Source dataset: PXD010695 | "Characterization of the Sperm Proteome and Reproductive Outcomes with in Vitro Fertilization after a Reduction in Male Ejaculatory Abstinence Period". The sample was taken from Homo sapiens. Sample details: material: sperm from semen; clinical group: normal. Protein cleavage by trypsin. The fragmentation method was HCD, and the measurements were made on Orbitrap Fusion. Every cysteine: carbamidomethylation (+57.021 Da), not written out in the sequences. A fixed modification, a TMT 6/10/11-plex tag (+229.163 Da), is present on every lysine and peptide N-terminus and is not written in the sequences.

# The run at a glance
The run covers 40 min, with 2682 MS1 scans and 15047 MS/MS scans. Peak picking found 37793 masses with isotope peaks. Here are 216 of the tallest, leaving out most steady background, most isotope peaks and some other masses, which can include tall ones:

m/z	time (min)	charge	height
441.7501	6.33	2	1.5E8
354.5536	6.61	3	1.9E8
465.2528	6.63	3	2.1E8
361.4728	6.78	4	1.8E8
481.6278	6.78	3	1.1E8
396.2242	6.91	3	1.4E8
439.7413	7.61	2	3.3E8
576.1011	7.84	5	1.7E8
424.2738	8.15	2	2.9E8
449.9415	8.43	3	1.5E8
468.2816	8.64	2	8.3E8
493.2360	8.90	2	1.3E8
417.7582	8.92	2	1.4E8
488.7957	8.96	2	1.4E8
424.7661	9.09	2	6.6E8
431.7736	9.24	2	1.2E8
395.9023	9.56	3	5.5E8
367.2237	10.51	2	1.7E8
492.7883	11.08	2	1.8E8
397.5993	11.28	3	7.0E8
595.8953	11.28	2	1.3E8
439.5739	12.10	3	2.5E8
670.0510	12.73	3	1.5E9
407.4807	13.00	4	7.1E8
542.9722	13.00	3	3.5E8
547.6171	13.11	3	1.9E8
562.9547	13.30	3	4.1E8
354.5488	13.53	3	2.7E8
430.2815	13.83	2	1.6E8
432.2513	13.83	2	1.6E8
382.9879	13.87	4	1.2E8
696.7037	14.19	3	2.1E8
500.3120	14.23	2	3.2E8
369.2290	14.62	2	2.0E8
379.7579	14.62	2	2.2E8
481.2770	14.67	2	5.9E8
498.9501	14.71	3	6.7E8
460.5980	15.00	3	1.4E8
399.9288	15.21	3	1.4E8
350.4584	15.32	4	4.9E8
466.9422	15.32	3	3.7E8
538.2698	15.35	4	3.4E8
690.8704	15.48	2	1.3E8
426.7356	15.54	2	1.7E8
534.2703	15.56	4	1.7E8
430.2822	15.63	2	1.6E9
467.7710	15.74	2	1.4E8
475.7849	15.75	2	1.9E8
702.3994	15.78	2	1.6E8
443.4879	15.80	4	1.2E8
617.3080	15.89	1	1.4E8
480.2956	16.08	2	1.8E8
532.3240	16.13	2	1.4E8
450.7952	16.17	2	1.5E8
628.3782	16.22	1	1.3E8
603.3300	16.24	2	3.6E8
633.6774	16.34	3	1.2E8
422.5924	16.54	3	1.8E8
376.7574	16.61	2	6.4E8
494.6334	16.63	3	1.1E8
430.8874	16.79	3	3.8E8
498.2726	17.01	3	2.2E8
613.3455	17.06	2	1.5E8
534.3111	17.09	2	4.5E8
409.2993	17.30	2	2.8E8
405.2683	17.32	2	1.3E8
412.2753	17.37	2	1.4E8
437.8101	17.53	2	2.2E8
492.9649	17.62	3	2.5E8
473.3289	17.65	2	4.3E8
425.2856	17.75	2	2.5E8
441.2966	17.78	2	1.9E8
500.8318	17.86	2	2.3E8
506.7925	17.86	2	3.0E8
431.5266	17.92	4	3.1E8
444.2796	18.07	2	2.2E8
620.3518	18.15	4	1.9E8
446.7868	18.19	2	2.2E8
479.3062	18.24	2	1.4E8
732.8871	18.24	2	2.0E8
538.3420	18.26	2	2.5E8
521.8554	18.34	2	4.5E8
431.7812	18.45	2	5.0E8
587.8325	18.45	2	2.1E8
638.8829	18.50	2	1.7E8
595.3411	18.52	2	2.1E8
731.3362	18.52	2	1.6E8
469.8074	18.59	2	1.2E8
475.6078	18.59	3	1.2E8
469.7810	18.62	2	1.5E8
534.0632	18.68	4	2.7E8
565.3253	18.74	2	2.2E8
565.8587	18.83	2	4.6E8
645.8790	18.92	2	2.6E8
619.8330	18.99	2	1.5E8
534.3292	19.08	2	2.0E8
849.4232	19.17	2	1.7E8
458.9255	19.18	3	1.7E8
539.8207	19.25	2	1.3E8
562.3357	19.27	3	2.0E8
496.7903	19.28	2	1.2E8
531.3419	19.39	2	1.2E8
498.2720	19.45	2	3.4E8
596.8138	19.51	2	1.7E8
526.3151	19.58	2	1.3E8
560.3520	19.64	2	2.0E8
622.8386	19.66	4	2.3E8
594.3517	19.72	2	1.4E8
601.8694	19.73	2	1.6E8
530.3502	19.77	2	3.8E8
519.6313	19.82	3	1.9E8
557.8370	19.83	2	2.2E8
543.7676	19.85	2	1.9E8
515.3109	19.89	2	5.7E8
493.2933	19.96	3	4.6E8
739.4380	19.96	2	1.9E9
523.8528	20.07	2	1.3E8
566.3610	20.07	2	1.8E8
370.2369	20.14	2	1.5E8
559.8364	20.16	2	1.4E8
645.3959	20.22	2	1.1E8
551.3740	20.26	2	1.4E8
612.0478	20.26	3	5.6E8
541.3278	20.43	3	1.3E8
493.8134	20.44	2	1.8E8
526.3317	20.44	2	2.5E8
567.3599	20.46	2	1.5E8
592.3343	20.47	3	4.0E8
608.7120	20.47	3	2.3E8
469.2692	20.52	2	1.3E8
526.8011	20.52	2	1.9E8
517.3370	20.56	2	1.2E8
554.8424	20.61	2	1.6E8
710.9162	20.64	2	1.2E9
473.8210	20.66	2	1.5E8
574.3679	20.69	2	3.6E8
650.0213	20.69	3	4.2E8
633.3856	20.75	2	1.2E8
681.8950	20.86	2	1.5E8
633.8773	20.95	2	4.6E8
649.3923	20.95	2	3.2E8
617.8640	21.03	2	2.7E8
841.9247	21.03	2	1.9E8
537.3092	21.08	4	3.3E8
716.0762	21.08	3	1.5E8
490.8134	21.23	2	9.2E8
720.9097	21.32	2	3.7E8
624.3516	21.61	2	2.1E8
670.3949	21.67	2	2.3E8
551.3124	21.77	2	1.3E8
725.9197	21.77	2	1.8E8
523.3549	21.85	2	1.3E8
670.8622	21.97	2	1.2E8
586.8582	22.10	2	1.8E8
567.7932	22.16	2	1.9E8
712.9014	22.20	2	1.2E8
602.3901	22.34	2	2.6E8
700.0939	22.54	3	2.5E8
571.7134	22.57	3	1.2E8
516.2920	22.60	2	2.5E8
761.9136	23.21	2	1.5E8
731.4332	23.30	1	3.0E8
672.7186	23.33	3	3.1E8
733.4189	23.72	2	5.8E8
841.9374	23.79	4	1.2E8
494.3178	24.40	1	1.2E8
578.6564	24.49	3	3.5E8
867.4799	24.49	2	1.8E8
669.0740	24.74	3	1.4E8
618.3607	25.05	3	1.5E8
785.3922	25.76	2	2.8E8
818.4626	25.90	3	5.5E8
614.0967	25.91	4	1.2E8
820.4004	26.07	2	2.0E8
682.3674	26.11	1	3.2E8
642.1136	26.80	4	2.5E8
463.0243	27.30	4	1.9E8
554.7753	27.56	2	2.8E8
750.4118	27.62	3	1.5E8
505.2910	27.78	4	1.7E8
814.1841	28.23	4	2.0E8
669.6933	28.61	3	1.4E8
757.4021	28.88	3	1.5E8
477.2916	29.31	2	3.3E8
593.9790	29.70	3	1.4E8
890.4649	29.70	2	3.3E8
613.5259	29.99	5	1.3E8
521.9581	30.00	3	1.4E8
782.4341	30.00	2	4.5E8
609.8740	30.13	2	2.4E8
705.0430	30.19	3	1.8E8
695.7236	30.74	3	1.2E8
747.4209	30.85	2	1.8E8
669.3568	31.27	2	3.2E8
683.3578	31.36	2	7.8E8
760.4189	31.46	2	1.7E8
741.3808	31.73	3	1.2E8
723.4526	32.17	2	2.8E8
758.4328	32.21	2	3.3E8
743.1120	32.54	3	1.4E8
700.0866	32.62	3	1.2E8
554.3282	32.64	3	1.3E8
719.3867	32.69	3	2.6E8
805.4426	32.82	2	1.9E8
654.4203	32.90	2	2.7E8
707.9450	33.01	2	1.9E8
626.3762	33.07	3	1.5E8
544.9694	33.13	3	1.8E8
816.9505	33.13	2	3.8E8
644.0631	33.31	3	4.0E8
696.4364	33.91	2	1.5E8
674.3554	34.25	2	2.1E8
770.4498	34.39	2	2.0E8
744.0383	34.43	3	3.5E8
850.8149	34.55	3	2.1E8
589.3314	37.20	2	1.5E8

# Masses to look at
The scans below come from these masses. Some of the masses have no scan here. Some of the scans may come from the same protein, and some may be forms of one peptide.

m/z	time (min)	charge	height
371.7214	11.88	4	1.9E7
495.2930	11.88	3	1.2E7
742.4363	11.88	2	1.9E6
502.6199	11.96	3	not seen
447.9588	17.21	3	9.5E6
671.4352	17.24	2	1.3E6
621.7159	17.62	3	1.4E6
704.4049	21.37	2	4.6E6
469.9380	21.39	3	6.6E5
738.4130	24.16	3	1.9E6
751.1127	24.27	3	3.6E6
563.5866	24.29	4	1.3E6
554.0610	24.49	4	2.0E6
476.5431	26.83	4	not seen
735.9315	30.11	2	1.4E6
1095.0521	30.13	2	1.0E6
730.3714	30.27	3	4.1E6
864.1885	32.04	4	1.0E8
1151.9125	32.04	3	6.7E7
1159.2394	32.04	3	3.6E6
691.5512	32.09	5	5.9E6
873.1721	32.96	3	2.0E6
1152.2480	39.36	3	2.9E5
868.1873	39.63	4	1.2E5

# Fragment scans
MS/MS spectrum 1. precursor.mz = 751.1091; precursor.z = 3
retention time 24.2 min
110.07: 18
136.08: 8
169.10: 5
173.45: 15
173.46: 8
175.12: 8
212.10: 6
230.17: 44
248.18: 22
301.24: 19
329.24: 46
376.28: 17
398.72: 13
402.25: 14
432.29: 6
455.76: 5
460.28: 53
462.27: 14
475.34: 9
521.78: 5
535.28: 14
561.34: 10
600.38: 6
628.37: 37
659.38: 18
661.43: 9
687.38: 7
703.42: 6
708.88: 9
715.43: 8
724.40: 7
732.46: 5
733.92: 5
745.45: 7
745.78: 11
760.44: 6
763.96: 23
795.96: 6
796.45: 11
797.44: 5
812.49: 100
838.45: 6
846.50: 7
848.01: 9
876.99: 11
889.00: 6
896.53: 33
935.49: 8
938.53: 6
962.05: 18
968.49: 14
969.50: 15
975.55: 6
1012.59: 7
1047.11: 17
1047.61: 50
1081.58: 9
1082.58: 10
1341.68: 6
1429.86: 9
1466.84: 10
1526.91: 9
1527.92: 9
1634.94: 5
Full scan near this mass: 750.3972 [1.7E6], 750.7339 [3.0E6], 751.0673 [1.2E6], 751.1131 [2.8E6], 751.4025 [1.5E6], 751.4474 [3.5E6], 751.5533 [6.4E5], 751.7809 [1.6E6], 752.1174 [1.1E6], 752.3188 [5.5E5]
Possible peptides:
1. VMPAPPPKENAWVK: 90%
Fragment ions: 169.10 is internal PA | 230.17 is tag ion | 301.24 is a1 | 329.24 is b1 | 376.28 is y1 | 432.29 is a2 | 460.28 is b2 | 475.34 is y2 | 600.38 is a4 | 628.37 is b4 | 661.43 is y3 | 703.42 is b9++ | 715.43 is y8++ | 732.46 is y4 | 760.44 is b10++ | 763.96 is y9++ | 795.96 is b11++ | 812.49 is y10++ | 846.50 is y5 | 848.01 is y11++ | 889.00 is b12++ | 896.53 is y12++ | 938.53 is b13++ | 962.05 is y13++ | 975.55 is y6 | 1429.86 is y8 | 1526.91 is y9 | 1527.92 is y9 isotope

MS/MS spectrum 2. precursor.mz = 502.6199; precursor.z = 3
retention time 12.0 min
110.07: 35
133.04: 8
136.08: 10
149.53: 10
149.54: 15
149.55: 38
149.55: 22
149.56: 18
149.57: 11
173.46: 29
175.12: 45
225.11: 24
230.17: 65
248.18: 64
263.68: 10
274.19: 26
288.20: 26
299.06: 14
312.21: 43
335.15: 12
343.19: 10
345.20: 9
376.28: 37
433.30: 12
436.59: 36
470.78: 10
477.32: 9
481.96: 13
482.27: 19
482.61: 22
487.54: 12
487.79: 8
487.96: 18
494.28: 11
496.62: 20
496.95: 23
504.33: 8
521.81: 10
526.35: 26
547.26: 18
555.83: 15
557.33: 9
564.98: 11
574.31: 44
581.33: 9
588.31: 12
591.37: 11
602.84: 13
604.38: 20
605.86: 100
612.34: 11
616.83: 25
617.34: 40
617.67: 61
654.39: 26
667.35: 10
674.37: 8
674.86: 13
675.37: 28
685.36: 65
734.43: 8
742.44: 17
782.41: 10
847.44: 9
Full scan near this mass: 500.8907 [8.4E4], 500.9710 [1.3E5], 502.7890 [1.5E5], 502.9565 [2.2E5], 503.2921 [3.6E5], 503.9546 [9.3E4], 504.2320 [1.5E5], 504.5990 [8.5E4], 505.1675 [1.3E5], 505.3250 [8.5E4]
Possible peptides:
1. DKHIEEVR with a sodium ion in place of a proton (+21.982 Da) (unlocalised): 30%
Fragment ions: 110.07 is H immonium | 175.12 is y1 | 230.17 is tag ion | 274.19 is y2 | 487.79 is b4++ | 496.62 is precursor-H2O+++ | 496.95 is precursor-NH3+++ | 616.83 is b6++ | 782.41 is y6

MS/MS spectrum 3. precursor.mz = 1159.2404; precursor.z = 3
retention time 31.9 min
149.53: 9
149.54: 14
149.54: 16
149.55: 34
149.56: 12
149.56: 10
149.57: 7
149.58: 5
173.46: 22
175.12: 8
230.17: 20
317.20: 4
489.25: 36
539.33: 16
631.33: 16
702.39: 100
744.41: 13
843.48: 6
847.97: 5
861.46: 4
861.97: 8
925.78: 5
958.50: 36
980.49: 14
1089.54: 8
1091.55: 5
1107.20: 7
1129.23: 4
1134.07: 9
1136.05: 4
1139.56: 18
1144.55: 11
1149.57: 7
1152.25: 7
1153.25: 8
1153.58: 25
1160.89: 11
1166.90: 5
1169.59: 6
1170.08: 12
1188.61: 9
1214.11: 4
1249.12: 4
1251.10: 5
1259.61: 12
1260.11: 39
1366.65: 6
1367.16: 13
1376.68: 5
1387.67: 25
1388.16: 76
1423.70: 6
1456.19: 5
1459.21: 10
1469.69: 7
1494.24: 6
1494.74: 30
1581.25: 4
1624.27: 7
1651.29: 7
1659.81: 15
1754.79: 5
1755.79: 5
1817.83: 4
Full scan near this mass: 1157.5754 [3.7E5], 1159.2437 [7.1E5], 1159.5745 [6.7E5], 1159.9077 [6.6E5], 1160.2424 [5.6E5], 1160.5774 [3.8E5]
Possible peptides: unknown

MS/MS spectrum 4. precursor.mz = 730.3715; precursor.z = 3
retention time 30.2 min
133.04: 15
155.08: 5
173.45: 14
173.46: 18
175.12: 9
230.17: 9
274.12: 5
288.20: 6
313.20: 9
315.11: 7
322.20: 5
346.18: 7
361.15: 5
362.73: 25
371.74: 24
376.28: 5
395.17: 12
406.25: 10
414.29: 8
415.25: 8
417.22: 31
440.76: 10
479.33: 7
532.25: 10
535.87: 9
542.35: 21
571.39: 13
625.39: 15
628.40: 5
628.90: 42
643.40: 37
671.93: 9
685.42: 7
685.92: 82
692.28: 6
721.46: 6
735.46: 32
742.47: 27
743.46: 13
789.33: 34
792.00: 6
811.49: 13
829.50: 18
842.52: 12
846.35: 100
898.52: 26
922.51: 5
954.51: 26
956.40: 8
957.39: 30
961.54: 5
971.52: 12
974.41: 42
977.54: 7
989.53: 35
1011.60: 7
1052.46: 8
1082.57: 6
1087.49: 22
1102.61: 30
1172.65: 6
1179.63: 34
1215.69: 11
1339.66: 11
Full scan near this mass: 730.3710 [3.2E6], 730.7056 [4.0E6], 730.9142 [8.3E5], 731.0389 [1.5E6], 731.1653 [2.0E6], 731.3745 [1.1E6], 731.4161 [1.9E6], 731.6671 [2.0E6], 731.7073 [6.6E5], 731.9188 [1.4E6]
Possible peptides:
1. AIQTVSCLLQGPCDAGNR: 99%
Fragment ions: 133.04 is C(cam) immonium | 155.08 is internal GP | 175.12 is y1 | 230.17 is tag ion | 274.12 is internal CL | 315.11 is internal GPC | 346.18 is y3 | 361.15 is internal SCL | 395.17 is y7++ | 414.29 is b2 | 417.22 is y4 | 532.25 is y5 | 542.35 is b3 | 625.39 is b4-H2O | 643.40 is b4 | 692.28 is y6 | 742.47 is b5 | 789.33 is y7 | 811.49 is b6-H2O | 829.50 is b6 | 846.35 is y8 | 956.40 is y9-H2O | 957.39 is y9-NH3 | 961.54 is a7 | 971.52 is b7-H2O | 974.41 is y9 | 989.53 is b7 | 1087.49 is y10 | 1102.61 is b8 | 1215.69 is b9

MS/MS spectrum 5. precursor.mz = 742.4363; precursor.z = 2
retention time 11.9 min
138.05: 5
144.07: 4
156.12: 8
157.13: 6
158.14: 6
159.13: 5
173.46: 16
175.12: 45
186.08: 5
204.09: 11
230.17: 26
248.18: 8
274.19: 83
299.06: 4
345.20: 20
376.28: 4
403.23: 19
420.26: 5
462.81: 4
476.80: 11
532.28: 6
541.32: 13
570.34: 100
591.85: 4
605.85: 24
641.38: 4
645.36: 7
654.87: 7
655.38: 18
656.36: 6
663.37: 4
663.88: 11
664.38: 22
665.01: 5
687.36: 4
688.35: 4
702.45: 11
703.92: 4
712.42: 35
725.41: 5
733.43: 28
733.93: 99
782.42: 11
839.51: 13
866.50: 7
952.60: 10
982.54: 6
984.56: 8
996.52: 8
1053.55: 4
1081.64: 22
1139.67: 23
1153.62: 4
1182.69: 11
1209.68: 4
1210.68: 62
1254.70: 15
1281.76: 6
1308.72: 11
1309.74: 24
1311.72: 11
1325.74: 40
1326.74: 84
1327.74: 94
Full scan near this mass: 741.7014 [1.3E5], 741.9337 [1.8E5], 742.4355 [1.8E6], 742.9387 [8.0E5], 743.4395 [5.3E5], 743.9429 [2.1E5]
Possible peptides:
1. DKHIEEVR: 99%
Fragment ions: 175.12 is y1 | 230.17 is tag ion | 274.19 is y2 | 345.20 is b1 | 403.23 is y3 | 476.80 is b4++ | 532.28 is y4 | 541.32 is b5++ | 570.34 is y7++ | 605.85 is b6++ | 645.36 is y5 | 655.38 is b7++ | 702.45 is b2 | 733.43 is precursor-H2O++ | 733.93 is precursor-NH3++ | 782.42 is y6 | 839.51 is b3 | 952.60 is b4 | 1081.64 is b5 | 1139.67 is y7 | 1182.69 is a6 | 1210.68 is b6 | 1281.76 is a7 | 1309.74 is b7

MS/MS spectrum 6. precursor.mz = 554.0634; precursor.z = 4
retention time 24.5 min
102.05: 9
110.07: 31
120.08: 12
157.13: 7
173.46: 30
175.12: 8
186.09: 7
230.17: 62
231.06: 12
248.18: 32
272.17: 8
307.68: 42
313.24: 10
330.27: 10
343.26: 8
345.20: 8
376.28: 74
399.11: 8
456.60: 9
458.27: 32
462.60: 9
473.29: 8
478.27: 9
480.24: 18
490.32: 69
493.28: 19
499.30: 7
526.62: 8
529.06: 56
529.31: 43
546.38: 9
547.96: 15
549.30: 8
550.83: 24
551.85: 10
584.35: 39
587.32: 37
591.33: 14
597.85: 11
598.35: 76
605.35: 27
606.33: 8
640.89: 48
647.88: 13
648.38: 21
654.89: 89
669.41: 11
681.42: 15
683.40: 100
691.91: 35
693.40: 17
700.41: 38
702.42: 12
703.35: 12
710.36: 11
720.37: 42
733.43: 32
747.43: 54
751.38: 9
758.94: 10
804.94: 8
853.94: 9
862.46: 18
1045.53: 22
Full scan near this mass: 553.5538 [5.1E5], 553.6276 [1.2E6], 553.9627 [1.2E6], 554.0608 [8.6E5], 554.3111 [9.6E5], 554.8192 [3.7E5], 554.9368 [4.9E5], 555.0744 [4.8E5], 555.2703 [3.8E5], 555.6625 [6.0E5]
Possible peptides:
1. DLEIERPILGQN(deam)DNK: 98%
Fragment ions: 102.05 is E immonium | 186.09 is internal GQ | 230.17 is tag ion | 231.06 is internal N(deam)D | 345.20 is b1 | 376.28 is y1 | 473.29 is y2-NH3 | 490.32 is y2 | 493.28 is b6++ | 587.32 is b3 | 598.35 is b8++ | 605.35 is y3 | 606.33 is y9-NH3++ | 654.89 is b9++ | 683.40 is b10++ | 700.41 is b4 | 703.35 is y4-NH3 | 720.37 is y4 | 747.43 is b11++ | 804.94 is b12++ | 853.94 is b13-NH3++ | 862.46 is b13++

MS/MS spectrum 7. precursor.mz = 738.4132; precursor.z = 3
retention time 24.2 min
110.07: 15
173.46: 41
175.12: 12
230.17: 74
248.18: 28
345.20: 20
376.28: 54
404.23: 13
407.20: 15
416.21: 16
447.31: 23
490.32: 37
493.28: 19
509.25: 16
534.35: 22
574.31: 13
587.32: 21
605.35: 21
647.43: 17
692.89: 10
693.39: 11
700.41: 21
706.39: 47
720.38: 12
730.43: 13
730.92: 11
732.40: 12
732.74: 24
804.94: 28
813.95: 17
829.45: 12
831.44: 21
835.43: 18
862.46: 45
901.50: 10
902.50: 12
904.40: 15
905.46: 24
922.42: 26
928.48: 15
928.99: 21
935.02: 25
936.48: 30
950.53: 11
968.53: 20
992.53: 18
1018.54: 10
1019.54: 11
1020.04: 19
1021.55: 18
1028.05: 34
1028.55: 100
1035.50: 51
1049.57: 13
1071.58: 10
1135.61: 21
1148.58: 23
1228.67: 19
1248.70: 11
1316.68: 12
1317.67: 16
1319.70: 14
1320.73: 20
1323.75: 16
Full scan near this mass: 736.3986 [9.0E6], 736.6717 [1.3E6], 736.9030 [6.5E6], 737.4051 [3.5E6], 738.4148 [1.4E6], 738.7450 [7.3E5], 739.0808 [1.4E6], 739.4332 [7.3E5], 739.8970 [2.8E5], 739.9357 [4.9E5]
Same neutral mass as scan 6, at another charge and at about the same time. Recurring here: scan 6's b4, b6++, b12++, b13++, y1, y2, y3 and y4.
Possible peptides:
1. DLEIERPILGQN(deam)DNK: 99%
Fragment ions: 230.17 is tag ion | 345.20 is b1 | 376.28 is y1 | 416.21 is y5-NH3++ | 490.32 is y2 | 493.28 is b6++ | 587.32 is b3 | 605.35 is y3 | 692.89 is y10++ | 693.39 is y10++ isotope | 700.41 is b4 | 720.38 is y4 | 732.40 is precursor-H2O+++ | 732.74 is precursor-NH3+++ | 804.94 is b12++ | 813.95 is y12++ | 829.45 is b5 | 862.46 is b13++ | 905.46 is y6 | 935.02 is y14++ | 968.53 is b6-NH3 | 1018.54 is y7 | 1019.54 is y7 isotope | 1228.67 is y9

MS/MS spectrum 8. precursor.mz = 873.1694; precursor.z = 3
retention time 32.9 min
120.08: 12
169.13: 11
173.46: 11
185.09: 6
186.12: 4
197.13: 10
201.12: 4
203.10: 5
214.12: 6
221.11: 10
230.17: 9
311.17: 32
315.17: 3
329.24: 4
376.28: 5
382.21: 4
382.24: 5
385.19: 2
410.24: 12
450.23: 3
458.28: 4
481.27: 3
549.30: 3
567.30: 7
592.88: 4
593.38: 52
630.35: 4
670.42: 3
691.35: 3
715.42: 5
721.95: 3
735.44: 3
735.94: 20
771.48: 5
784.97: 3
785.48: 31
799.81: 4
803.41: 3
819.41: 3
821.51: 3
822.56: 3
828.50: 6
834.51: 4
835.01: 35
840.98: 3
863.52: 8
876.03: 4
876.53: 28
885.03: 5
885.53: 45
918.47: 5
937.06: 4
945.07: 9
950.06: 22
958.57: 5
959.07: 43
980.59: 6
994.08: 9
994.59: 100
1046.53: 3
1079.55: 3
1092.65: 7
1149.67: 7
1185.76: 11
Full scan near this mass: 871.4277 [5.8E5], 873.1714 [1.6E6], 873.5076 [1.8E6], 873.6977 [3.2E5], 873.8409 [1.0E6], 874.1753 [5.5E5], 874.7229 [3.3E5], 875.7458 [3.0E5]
Possible peptides:
1. VETGVLKPGMVVTFAPVNVTT: 99%
Fragment ions: 120.08 is F immonium | 169.13 is internal PV-CO | 186.12 is internal VN-CO | 197.13 is internal PV | 201.12 is internal VT | 203.10 is y2-H2O | 214.12 is internal VN | 221.11 is y2 | 230.17 is tag ion | 311.17 is internal PVN | 315.17 is internal NVT | 329.24 is b1 | 382.21 is internal APVN | 385.19 is internal PGMV | 410.24 is internal PVNV | 458.28 is b2 | 593.38 is b7++ | 630.35 is y6 | 670.42 is b9++ | 715.42 is b5 | 735.94 is b10++ | 785.48 is b11++ | 828.50 is b6 | 835.01 is b12++ | 876.53 is b13-H2O++ | 885.53 is b13++ | 950.06 is b14-H2O++ | 959.07 is b14++ | 994.59 is b15++ | 1092.65 is b17++ | 1149.67 is b18++ | 1185.76 is b7

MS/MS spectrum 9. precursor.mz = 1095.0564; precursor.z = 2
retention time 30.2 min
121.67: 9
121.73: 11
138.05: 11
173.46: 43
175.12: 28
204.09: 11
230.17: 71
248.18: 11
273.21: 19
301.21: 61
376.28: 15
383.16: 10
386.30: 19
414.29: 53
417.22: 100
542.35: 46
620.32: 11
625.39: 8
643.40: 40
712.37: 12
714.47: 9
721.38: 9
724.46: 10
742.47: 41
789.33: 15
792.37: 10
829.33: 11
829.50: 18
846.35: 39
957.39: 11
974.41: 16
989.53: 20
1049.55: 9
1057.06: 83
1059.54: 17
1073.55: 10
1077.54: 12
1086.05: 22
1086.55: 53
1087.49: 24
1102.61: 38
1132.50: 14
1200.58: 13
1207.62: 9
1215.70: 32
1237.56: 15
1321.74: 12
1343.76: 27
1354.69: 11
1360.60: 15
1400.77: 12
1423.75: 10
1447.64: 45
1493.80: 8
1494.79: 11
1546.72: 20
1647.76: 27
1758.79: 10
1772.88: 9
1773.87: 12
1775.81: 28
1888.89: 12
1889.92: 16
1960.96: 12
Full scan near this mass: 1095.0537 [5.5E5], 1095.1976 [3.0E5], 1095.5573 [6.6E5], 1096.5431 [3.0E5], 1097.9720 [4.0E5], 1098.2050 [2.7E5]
Same neutral mass as scan 4, in a different charge state and at about the same time. The peaks in common include scan 4's b8, b9, y1, y4, y7, y8, y9 and y10.
Possible peptides:
1. AIQTVSCLLQGPCDAGNR: 99%
Fragment ions: 175.12 is y1 | 230.17 is tag ion | 273.21 is a1 | 301.21 is b1 | 386.30 is a2 | 414.29 is b2 | 417.22 is y4 | 542.35 is b3 | 625.39 is b4-H2O | 643.40 is b4 | 714.47 is a5 | 724.46 is b5-H2O | 742.47 is b5 | 789.33 is y7 | 829.33 is y8-NH3 | 829.50 is b6 | 846.35 is y8 | 957.39 is y9-NH3 | 974.41 is y9 | 989.53 is b7 | 1086.05 is precursor-H2O++ | 1086.55 is precursor-NH3++ | 1087.49 is y10 | 1102.61 is b8 | 1200.58 is y11 | 1215.70 is b9 | 1343.76 is b10 | 1360.60 is y12 | 1400.77 is b11 | 1447.64 is y13 | 1546.72 is y14 | 1647.76 is y15 | 1758.79 is y16-NH3 | 1772.88 is b14 | 1773.87 is b14 isotope | 1775.81 is y16 | 1888.89 is y17

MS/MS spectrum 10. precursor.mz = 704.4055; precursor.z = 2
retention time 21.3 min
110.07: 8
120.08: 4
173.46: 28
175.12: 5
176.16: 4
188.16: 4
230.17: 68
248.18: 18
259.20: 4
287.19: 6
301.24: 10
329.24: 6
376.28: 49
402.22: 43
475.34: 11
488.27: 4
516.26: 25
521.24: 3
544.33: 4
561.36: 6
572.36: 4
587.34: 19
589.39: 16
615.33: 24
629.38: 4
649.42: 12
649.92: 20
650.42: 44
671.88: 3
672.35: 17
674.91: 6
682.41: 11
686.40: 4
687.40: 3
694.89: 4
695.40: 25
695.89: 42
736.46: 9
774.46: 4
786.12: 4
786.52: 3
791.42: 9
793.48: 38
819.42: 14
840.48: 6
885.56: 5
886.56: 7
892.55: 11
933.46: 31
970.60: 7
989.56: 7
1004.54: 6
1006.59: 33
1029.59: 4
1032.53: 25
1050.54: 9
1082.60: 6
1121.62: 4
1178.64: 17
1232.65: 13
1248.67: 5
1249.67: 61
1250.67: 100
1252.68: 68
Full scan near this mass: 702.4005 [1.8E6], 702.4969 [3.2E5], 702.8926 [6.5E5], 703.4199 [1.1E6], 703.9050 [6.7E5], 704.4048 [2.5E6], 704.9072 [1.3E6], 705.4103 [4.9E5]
Possible peptides:
1. GDNVGFNVK: 99%
Fragment ions: 120.08 is F immonium | 230.17 is tag ion | 259.20 is a1 | 287.19 is b1 | 376.28 is y1 | 402.22 is b2 | 475.34 is y2 | 488.27 is a3 | 516.26 is b3 | 572.36 is y3-NH3 | 587.34 is a4 | 589.39 is y3 | 615.33 is b4 | 672.35 is b5 | 695.40 is precursor-H2O++ | 695.89 is precursor-NH3++ | 736.46 is y4 | 791.42 is a6 | 793.48 is y5 | 819.42 is b6 | 892.55 is y6 | 933.46 is b7 | 989.56 is y7-NH3 | 1004.54 is a8 | 1006.59 is y7 | 1032.53 is b8 | 1121.62 is y8

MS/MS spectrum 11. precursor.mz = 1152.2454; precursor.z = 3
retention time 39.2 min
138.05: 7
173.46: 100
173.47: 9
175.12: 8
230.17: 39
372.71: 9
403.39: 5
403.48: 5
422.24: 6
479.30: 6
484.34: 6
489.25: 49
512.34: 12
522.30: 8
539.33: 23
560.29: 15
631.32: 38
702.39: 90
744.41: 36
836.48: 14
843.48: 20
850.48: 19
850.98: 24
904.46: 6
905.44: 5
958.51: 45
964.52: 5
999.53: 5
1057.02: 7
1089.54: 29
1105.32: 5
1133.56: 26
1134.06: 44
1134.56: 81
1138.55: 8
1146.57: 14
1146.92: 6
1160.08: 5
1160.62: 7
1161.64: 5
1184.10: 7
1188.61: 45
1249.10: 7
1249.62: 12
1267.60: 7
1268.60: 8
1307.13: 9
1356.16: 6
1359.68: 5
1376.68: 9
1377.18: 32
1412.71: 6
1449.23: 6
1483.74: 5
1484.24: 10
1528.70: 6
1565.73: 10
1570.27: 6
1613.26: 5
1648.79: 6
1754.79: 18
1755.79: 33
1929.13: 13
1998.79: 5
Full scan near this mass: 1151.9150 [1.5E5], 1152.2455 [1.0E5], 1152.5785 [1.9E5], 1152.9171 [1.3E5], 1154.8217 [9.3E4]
Possible peptides:
1. SGDAAIVDMVPGKPMCVESFSDYPPLGR isolated at M+1: 65%
Fragment ions: 175.12 is y1 | 230.17 is tag ion | 489.25 is b3 | 512.34 is internal PGK | 522.30 is y5-NH3 | 539.33 is y5 | 560.29 is b4 | 631.32 is b5 | 702.39 is y6 | 744.41 is b6 | 843.48 is b7 | 850.48 is b13++ | 850.98 is b13++ isotope | 904.46 is y8 | 958.51 is b8 | 964.52 is b15++ | 1089.54 is b9 | 1133.56 is y18++ | 1134.06 is y18++ isotope | 1134.56 is y18++ 2nd isotope | 1138.55 is y10 | 1160.62 is a10 | 1188.61 is b10 | 1267.60 is y11 | 1268.60 is y11 isotope | 1376.68 is b22++ | 1377.18 is b22++ isotope | 1754.79 is y15 | 1755.79 is y15 isotope

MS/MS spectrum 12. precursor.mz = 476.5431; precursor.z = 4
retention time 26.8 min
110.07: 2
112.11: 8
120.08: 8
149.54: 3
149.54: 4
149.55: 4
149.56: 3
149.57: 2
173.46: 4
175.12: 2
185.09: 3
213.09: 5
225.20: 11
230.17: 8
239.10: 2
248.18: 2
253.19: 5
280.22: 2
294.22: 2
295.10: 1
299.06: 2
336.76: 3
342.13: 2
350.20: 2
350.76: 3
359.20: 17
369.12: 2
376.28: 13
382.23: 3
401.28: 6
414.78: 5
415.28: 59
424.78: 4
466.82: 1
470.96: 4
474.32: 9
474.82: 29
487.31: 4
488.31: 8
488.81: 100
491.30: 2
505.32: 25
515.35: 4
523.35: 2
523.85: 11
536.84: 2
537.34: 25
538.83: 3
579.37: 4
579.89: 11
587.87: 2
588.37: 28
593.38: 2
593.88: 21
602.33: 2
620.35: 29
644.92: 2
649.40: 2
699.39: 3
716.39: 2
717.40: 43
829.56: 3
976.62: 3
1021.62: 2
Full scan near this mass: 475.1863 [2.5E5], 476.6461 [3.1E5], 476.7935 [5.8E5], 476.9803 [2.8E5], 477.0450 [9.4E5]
Possible peptides:
1. KIEFPLPDEK: 99%
Fragment ions: 120.08 is F immonium | 185.09 is internal PD-CO | 213.09 is internal PD | 230.17 is tag ion | 294.22 is b1++ | 342.13 is internal PDE | 350.20 is y4-H2O++ | 350.76 is b2++ | 359.20 is y4++ | 376.28 is y1 | 415.28 is b3++ | 487.31 is y2-H2O | 488.81 is b4++ | 505.32 is y2 | 537.34 is b5++ | 593.88 is b6++ | 602.33 is y3-H2O | 620.35 is y3 | 699.39 is y4-H2O | 717.40 is y4 | 829.56 is b3 | 976.62 is b4

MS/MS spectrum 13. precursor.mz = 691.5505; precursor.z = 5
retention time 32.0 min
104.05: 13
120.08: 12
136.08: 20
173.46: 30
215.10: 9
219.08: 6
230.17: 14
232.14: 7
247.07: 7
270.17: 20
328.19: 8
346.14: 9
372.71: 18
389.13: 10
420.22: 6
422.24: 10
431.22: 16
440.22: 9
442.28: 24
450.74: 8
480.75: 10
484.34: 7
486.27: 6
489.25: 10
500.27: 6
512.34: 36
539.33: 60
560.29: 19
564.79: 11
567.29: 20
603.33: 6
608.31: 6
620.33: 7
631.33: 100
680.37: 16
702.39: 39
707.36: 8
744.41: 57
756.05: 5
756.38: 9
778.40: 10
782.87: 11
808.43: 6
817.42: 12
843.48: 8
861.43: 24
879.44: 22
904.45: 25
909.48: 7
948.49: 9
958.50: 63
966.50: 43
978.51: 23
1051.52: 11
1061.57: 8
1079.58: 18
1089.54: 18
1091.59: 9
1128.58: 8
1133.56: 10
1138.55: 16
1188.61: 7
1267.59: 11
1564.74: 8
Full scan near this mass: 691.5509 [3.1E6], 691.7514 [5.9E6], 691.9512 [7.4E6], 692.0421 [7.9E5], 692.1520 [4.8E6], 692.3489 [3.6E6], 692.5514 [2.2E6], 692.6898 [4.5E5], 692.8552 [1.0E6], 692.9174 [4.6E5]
Possible peptides:
1. SGDAAIVDMVPGKPMCVESFSDYPPLGR: 99%
Fragment ions: 104.05 is M immonium | 120.08 is F immonium | 136.08 is Y immonium | 215.10 is internal VD | 219.08 is internal DM-CO | 230.17 is tag ion | 232.14 is y2 | 247.07 is internal DM | 270.17 is y5++ | 328.19 is internal IVD | 346.14 is internal VDM | 389.13 is internal PMC | 442.28 is y4 | 489.25 is b3 | 512.34 is internal PGK | 539.33 is y5 | 560.29 is b4 | 603.33 is a5 | 631.33 is b5 | 702.39 is y6 | 744.41 is b6 | 756.05 is y18+++ | 756.38 is y18+++ isotope | 817.42 is y7 | 843.48 is b7 | 904.45 is y8 | 958.50 is b8 | 1051.52 is y9 | 1089.54 is b9 | 1133.56 is y18++ | 1138.55 is y10 | 1188.61 is b10 | 1267.59 is y11

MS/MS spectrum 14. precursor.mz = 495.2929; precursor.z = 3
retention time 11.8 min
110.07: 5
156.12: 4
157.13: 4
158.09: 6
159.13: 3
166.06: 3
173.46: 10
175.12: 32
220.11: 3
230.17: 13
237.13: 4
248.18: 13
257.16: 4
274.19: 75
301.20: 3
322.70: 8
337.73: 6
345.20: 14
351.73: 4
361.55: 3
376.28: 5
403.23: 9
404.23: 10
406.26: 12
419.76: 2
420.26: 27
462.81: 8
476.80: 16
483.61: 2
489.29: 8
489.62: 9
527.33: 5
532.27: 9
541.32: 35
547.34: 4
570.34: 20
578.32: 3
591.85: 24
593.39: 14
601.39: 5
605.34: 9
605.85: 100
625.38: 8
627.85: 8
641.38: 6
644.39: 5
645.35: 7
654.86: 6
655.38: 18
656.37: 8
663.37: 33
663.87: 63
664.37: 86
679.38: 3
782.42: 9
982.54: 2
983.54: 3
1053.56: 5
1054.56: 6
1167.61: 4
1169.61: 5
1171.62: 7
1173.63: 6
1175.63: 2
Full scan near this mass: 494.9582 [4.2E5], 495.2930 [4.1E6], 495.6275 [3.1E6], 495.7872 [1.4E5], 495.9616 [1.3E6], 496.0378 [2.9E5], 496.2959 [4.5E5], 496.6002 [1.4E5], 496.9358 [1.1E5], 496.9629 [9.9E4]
The same neutral mass as scan 5, in a different charge state and at about the same time. Recurring here: scan 5's b7++, y1, y2, y3, y4, y5, y6 and y7++.
Possible peptides:
1. DKHIEEVR: 99%
Fragment ions: 110.07 is H immonium | 158.09 is y1-NH3 | 175.12 is y1 | 230.17 is tag ion | 257.16 is y2-NH3 | 274.19 is y2 | 345.20 is b1 | 351.73 is b2++ | 403.23 is y3 | 420.26 is b3++ | 476.80 is b4++ | 489.29 is precursor-H2O+++ | 489.62 is precursor-NH3+++ | 532.27 is y4 | 541.32 is b5++ | 570.34 is y7++ | 605.85 is b6++ | 645.35 is y5 | 655.38 is b7++ | 782.42 is y6

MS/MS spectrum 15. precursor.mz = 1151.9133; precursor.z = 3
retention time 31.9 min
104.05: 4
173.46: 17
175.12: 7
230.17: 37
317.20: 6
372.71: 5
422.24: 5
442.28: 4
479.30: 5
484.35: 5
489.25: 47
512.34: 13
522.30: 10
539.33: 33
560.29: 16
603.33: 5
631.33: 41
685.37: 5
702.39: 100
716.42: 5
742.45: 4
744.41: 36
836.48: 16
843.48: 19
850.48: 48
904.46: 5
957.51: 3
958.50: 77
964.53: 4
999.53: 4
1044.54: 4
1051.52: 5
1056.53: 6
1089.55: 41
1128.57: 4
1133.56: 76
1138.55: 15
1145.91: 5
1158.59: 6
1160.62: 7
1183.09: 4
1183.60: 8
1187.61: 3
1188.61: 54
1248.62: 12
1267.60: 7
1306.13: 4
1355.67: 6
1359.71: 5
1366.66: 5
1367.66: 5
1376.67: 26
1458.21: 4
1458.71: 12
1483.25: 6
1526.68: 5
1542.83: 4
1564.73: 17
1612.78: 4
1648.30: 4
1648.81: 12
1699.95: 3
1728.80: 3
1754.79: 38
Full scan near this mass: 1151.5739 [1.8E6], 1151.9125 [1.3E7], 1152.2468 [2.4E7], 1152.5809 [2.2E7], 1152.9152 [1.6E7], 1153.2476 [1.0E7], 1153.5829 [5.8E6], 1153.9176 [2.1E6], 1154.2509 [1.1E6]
Same neutral mass as scan 13, in a different charge state and at about the same time. Shared peaks include scan 13's y4, y5, y6, y8, y9, y10, y11 and y18++.
Possible peptides:
1. SGDAAIVDMVPGKPMCVESFSDYPPLGR: 99%
Fragment ions: 104.05 is M immonium | 175.12 is y1 | 230.17 is tag ion | 317.20 is b1 | 442.28 is y4 | 489.25 is b3 | 512.34 is internal PGK | 522.30 is y5-NH3 | 539.33 is y5 | 560.29 is b4 | 603.33 is a5 | 631.33 is b5 | 685.37 is y6-NH3 | 702.39 is y6 | 716.42 is a6 | 744.41 is b6 | 843.48 is b7 | 850.48 is b13++ | 904.46 is y8 | 958.50 is b8 | 964.53 is b15++ | 1044.54 is b16++ | 1051.52 is y9 | 1056.53 is y16++ | 1089.55 is b9 | 1133.56 is y18++ | 1138.55 is y10 | 1145.91 is precursor-H2O+++ | 1158.59 is b18++ | 1160.62 is a10 | 1183.09 is y19++ | 1183.60 is y19++ isotope | 1188.61 is b10 | 1248.62 is y20++ | 1267.60 is y11 | 1306.13 is y21++ | 1355.67 is y22++ | 1366.66 is y12 | 1367.66 is b22-H2O++ | 1376.67 is b22++ | 1458.21 is b23++ | 1458.71 is b23++ isotope | 1483.25 is y25++ | 1699.95 is b13 | 1754.79 is y15

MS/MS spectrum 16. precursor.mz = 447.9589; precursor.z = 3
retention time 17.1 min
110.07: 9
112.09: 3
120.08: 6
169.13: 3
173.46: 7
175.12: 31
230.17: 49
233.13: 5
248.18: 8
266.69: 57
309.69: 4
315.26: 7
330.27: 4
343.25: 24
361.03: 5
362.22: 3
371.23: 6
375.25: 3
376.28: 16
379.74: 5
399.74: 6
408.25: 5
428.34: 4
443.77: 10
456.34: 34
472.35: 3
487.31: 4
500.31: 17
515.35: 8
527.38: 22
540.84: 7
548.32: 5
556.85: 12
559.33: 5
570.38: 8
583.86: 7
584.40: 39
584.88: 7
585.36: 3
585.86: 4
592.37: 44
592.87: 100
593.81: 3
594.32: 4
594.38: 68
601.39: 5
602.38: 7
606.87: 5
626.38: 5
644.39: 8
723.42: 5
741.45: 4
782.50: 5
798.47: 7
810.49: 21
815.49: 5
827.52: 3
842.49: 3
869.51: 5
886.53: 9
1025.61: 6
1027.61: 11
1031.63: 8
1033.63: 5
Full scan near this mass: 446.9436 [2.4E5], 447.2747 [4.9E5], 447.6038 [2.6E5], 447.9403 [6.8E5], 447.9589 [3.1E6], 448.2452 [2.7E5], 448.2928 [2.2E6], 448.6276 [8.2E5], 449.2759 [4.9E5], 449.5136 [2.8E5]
Possible peptides:
1. LIAGPEKR: 99%
Fragment ions: 112.09 is R-NH3 immonium | 175.12 is y1 | 230.17 is tag ion | 266.69 is y2++ | 315.26 is a1 | 343.25 is b1 | 371.23 is y4-NH3++ | 379.74 is y4++ | 399.74 is y5-NH3++ | 408.25 is y5++ | 428.34 is a2 | 443.77 is y6++ | 456.34 is b2 | 487.31 is internal EK | 500.31 is y7++ | 515.35 is y2-NH3 | 527.38 is b3 | 584.40 is b4 | 644.39 is y3-NH3 | 741.45 is y4-NH3 | 782.50 is a6 | 798.47 is y5-NH3 | 810.49 is b6 | 815.49 is y5 | 869.51 is y6-NH3 | 886.53 is y6

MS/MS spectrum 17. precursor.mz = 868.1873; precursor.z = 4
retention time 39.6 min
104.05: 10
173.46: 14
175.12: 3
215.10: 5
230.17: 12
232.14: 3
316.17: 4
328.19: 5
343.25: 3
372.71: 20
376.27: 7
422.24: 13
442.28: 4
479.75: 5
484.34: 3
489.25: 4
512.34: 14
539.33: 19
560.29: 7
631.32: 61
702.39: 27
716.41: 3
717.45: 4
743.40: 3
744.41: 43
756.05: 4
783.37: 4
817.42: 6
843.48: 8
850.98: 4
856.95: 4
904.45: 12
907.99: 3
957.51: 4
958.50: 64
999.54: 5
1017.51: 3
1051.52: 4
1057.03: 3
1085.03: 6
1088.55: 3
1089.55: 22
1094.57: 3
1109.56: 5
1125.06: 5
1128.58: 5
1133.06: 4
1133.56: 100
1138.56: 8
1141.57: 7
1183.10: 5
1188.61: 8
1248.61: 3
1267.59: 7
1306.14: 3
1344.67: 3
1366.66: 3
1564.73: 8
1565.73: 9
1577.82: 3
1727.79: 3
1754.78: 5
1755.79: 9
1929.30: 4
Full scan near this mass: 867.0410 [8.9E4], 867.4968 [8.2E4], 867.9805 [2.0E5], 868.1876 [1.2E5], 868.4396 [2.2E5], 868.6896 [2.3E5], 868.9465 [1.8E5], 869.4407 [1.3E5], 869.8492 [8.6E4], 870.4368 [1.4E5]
Possible peptides:
1. SGDAAIVDMVPGKPM(ox)CVESFSDYPPLGR: 45%
2. SGDAAIVDM(ox)VPGKPMCVESFSDYPPLGR: 40%
3. SGDAAIVDMVP(ox)GKPMCVESFSDYPPLGR: 10%
Fragment ions, taking the likeliest candidate: 104.05 is M immonium | 175.12 is y1 | 215.10 is internal VD | 230.17 is tag ion | 232.14 is y2 | 328.19 is internal IVD | 442.28 is y4 | 489.25 is b3 | 512.34 is internal PGK | 539.33 is y5 | 560.29 is b4 | 631.32 is b5 | 702.39 is y6 | 716.41 is a6 | 744.41 is b6 | 817.42 is y7 | 843.48 is b7 | 904.45 is y8 | 958.50 is b8 | 1051.52 is y9 | 1089.55 is b9 | 1109.56 is y18-CH4SO++ | 1138.56 is y10 | 1141.57 is y18++ | 1188.61 is b10 | 1267.59 is y11 | 1366.66 is y12

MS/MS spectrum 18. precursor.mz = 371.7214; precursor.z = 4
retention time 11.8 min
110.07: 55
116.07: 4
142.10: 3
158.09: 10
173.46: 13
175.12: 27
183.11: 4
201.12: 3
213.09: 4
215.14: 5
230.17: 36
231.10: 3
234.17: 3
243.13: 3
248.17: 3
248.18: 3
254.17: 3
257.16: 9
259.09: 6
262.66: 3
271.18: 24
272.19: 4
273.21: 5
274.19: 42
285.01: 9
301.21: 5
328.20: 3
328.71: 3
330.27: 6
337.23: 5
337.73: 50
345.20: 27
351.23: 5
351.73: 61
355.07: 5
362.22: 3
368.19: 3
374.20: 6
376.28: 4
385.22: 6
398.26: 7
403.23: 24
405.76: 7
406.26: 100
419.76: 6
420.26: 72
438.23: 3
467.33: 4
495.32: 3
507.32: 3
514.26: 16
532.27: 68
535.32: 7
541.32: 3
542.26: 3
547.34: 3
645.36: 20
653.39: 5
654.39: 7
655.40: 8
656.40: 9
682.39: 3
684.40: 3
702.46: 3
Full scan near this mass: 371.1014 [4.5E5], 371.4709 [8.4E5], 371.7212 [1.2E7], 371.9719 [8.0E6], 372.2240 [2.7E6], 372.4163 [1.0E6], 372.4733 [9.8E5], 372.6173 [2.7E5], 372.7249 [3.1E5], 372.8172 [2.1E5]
The same neutral mass as scan 14, in a different charge state and at about the same time. The peaks in common include that scan's b2++, b3++, b5++, y1, y2, y3, y4 and y5.
Possible peptides:
1. DKHIEEVR: 99%
Fragment ions: 110.07 is H immonium | 158.09 is y1-NH3 | 175.12 is y1 | 215.14 is internal IE-CO | 230.17 is tag ion | 231.10 is internal EE-CO | 243.13 is internal IE | 257.16 is y2-NH3 | 259.09 is internal EE | 274.19 is y2 | 345.20 is b1 | 351.73 is b2++ | 385.22 is y3-H2O | 403.23 is y3 | 420.26 is b3++ | 467.33 is internal KH-CO | 495.32 is internal KH | 514.26 is y4-H2O | 532.27 is y4 | 541.32 is b5++ | 645.36 is y5 | 702.46 is b2

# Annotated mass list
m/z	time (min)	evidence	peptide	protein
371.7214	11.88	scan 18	DKHIEEVR	STMN1
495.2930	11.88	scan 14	DKHIEEVR	STMN1
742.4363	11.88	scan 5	DKHIEEVR	STMN1
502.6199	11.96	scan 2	DKHIEEVR + a sodium ion in place of a proton (+21.982 Da) (site open) (only a guess)	STMN1, if the peptide is right
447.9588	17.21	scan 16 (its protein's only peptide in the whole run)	LIAGPEKR	NAPRT (rests on one peptide)
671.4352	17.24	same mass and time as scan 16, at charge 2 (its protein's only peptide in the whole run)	LIAGPEKR	NAPRT (rests on one peptide)
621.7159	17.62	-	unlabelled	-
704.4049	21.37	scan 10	GDNVGFNVK	EEF1A1 (or a close relative)
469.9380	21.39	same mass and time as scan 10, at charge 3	GDNVGFNVK	EEF1A1 (or a close relative)
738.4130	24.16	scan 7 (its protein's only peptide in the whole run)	DLEIERPILGQN(deam)DNK	NDRG3 (rests on one peptide)
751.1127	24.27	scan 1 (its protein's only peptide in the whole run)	VMPAPPPKENAWVK	EIF4B (rests on one peptide)
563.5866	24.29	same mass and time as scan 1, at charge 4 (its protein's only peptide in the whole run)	VMPAPPPKENAWVK	EIF4B (rests on one peptide)
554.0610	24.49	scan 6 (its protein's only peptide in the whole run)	DLEIERPILGQN(deam)DNK	NDRG3 (rests on one peptide)
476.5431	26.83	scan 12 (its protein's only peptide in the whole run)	KIEFPLPDEK	PSMC1 (rests on one peptide)
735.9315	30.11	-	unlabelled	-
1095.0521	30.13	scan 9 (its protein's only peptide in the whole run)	AIQTVSCLLQGPCDAGNR	UNC45A (rests on one peptide)
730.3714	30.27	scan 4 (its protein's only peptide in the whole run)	AIQTVSCLLQGPCDAGNR	UNC45A (rests on one peptide)
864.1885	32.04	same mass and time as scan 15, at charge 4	SGDAAIVDMVPGKPMCVESFSDYPPLGR	EEF1A1 (or a close relative)
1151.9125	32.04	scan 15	SGDAAIVDMVPGKPMCVESFSDYPPLGR	EEF1A1 (or a close relative)
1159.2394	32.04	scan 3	unlabelled	-
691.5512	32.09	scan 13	SGDAAIVDMVPGKPMCVESFSDYPPLGR	EEF1A1 (or a close relative)
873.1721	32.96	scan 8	VETGVLKPGMVVTFAPVNVTT	EEF1A1 (or a close relative)
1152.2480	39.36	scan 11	SGDAAIVDMVPGKPMCVESFSDYPPLGR isolated at M+1 (uncertain)	EEF1A1 (or a close relative), if the peptide is right
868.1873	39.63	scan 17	SGDAAIVDMVPGKPM(ox)CVESFSDYPPLGR (site uncertain)	EEF1A1 (or a close relative)

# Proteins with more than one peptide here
- Scans 8, 10, 13, 15 and 17: 3 peptides of Elongation factor 1-alpha 1 (EEF1A1, P68104). These scans cover residues 267-287, 305-313 and 396-423 of its 462 residues. Each could also come from a close relative. Scan 11 may belong here too.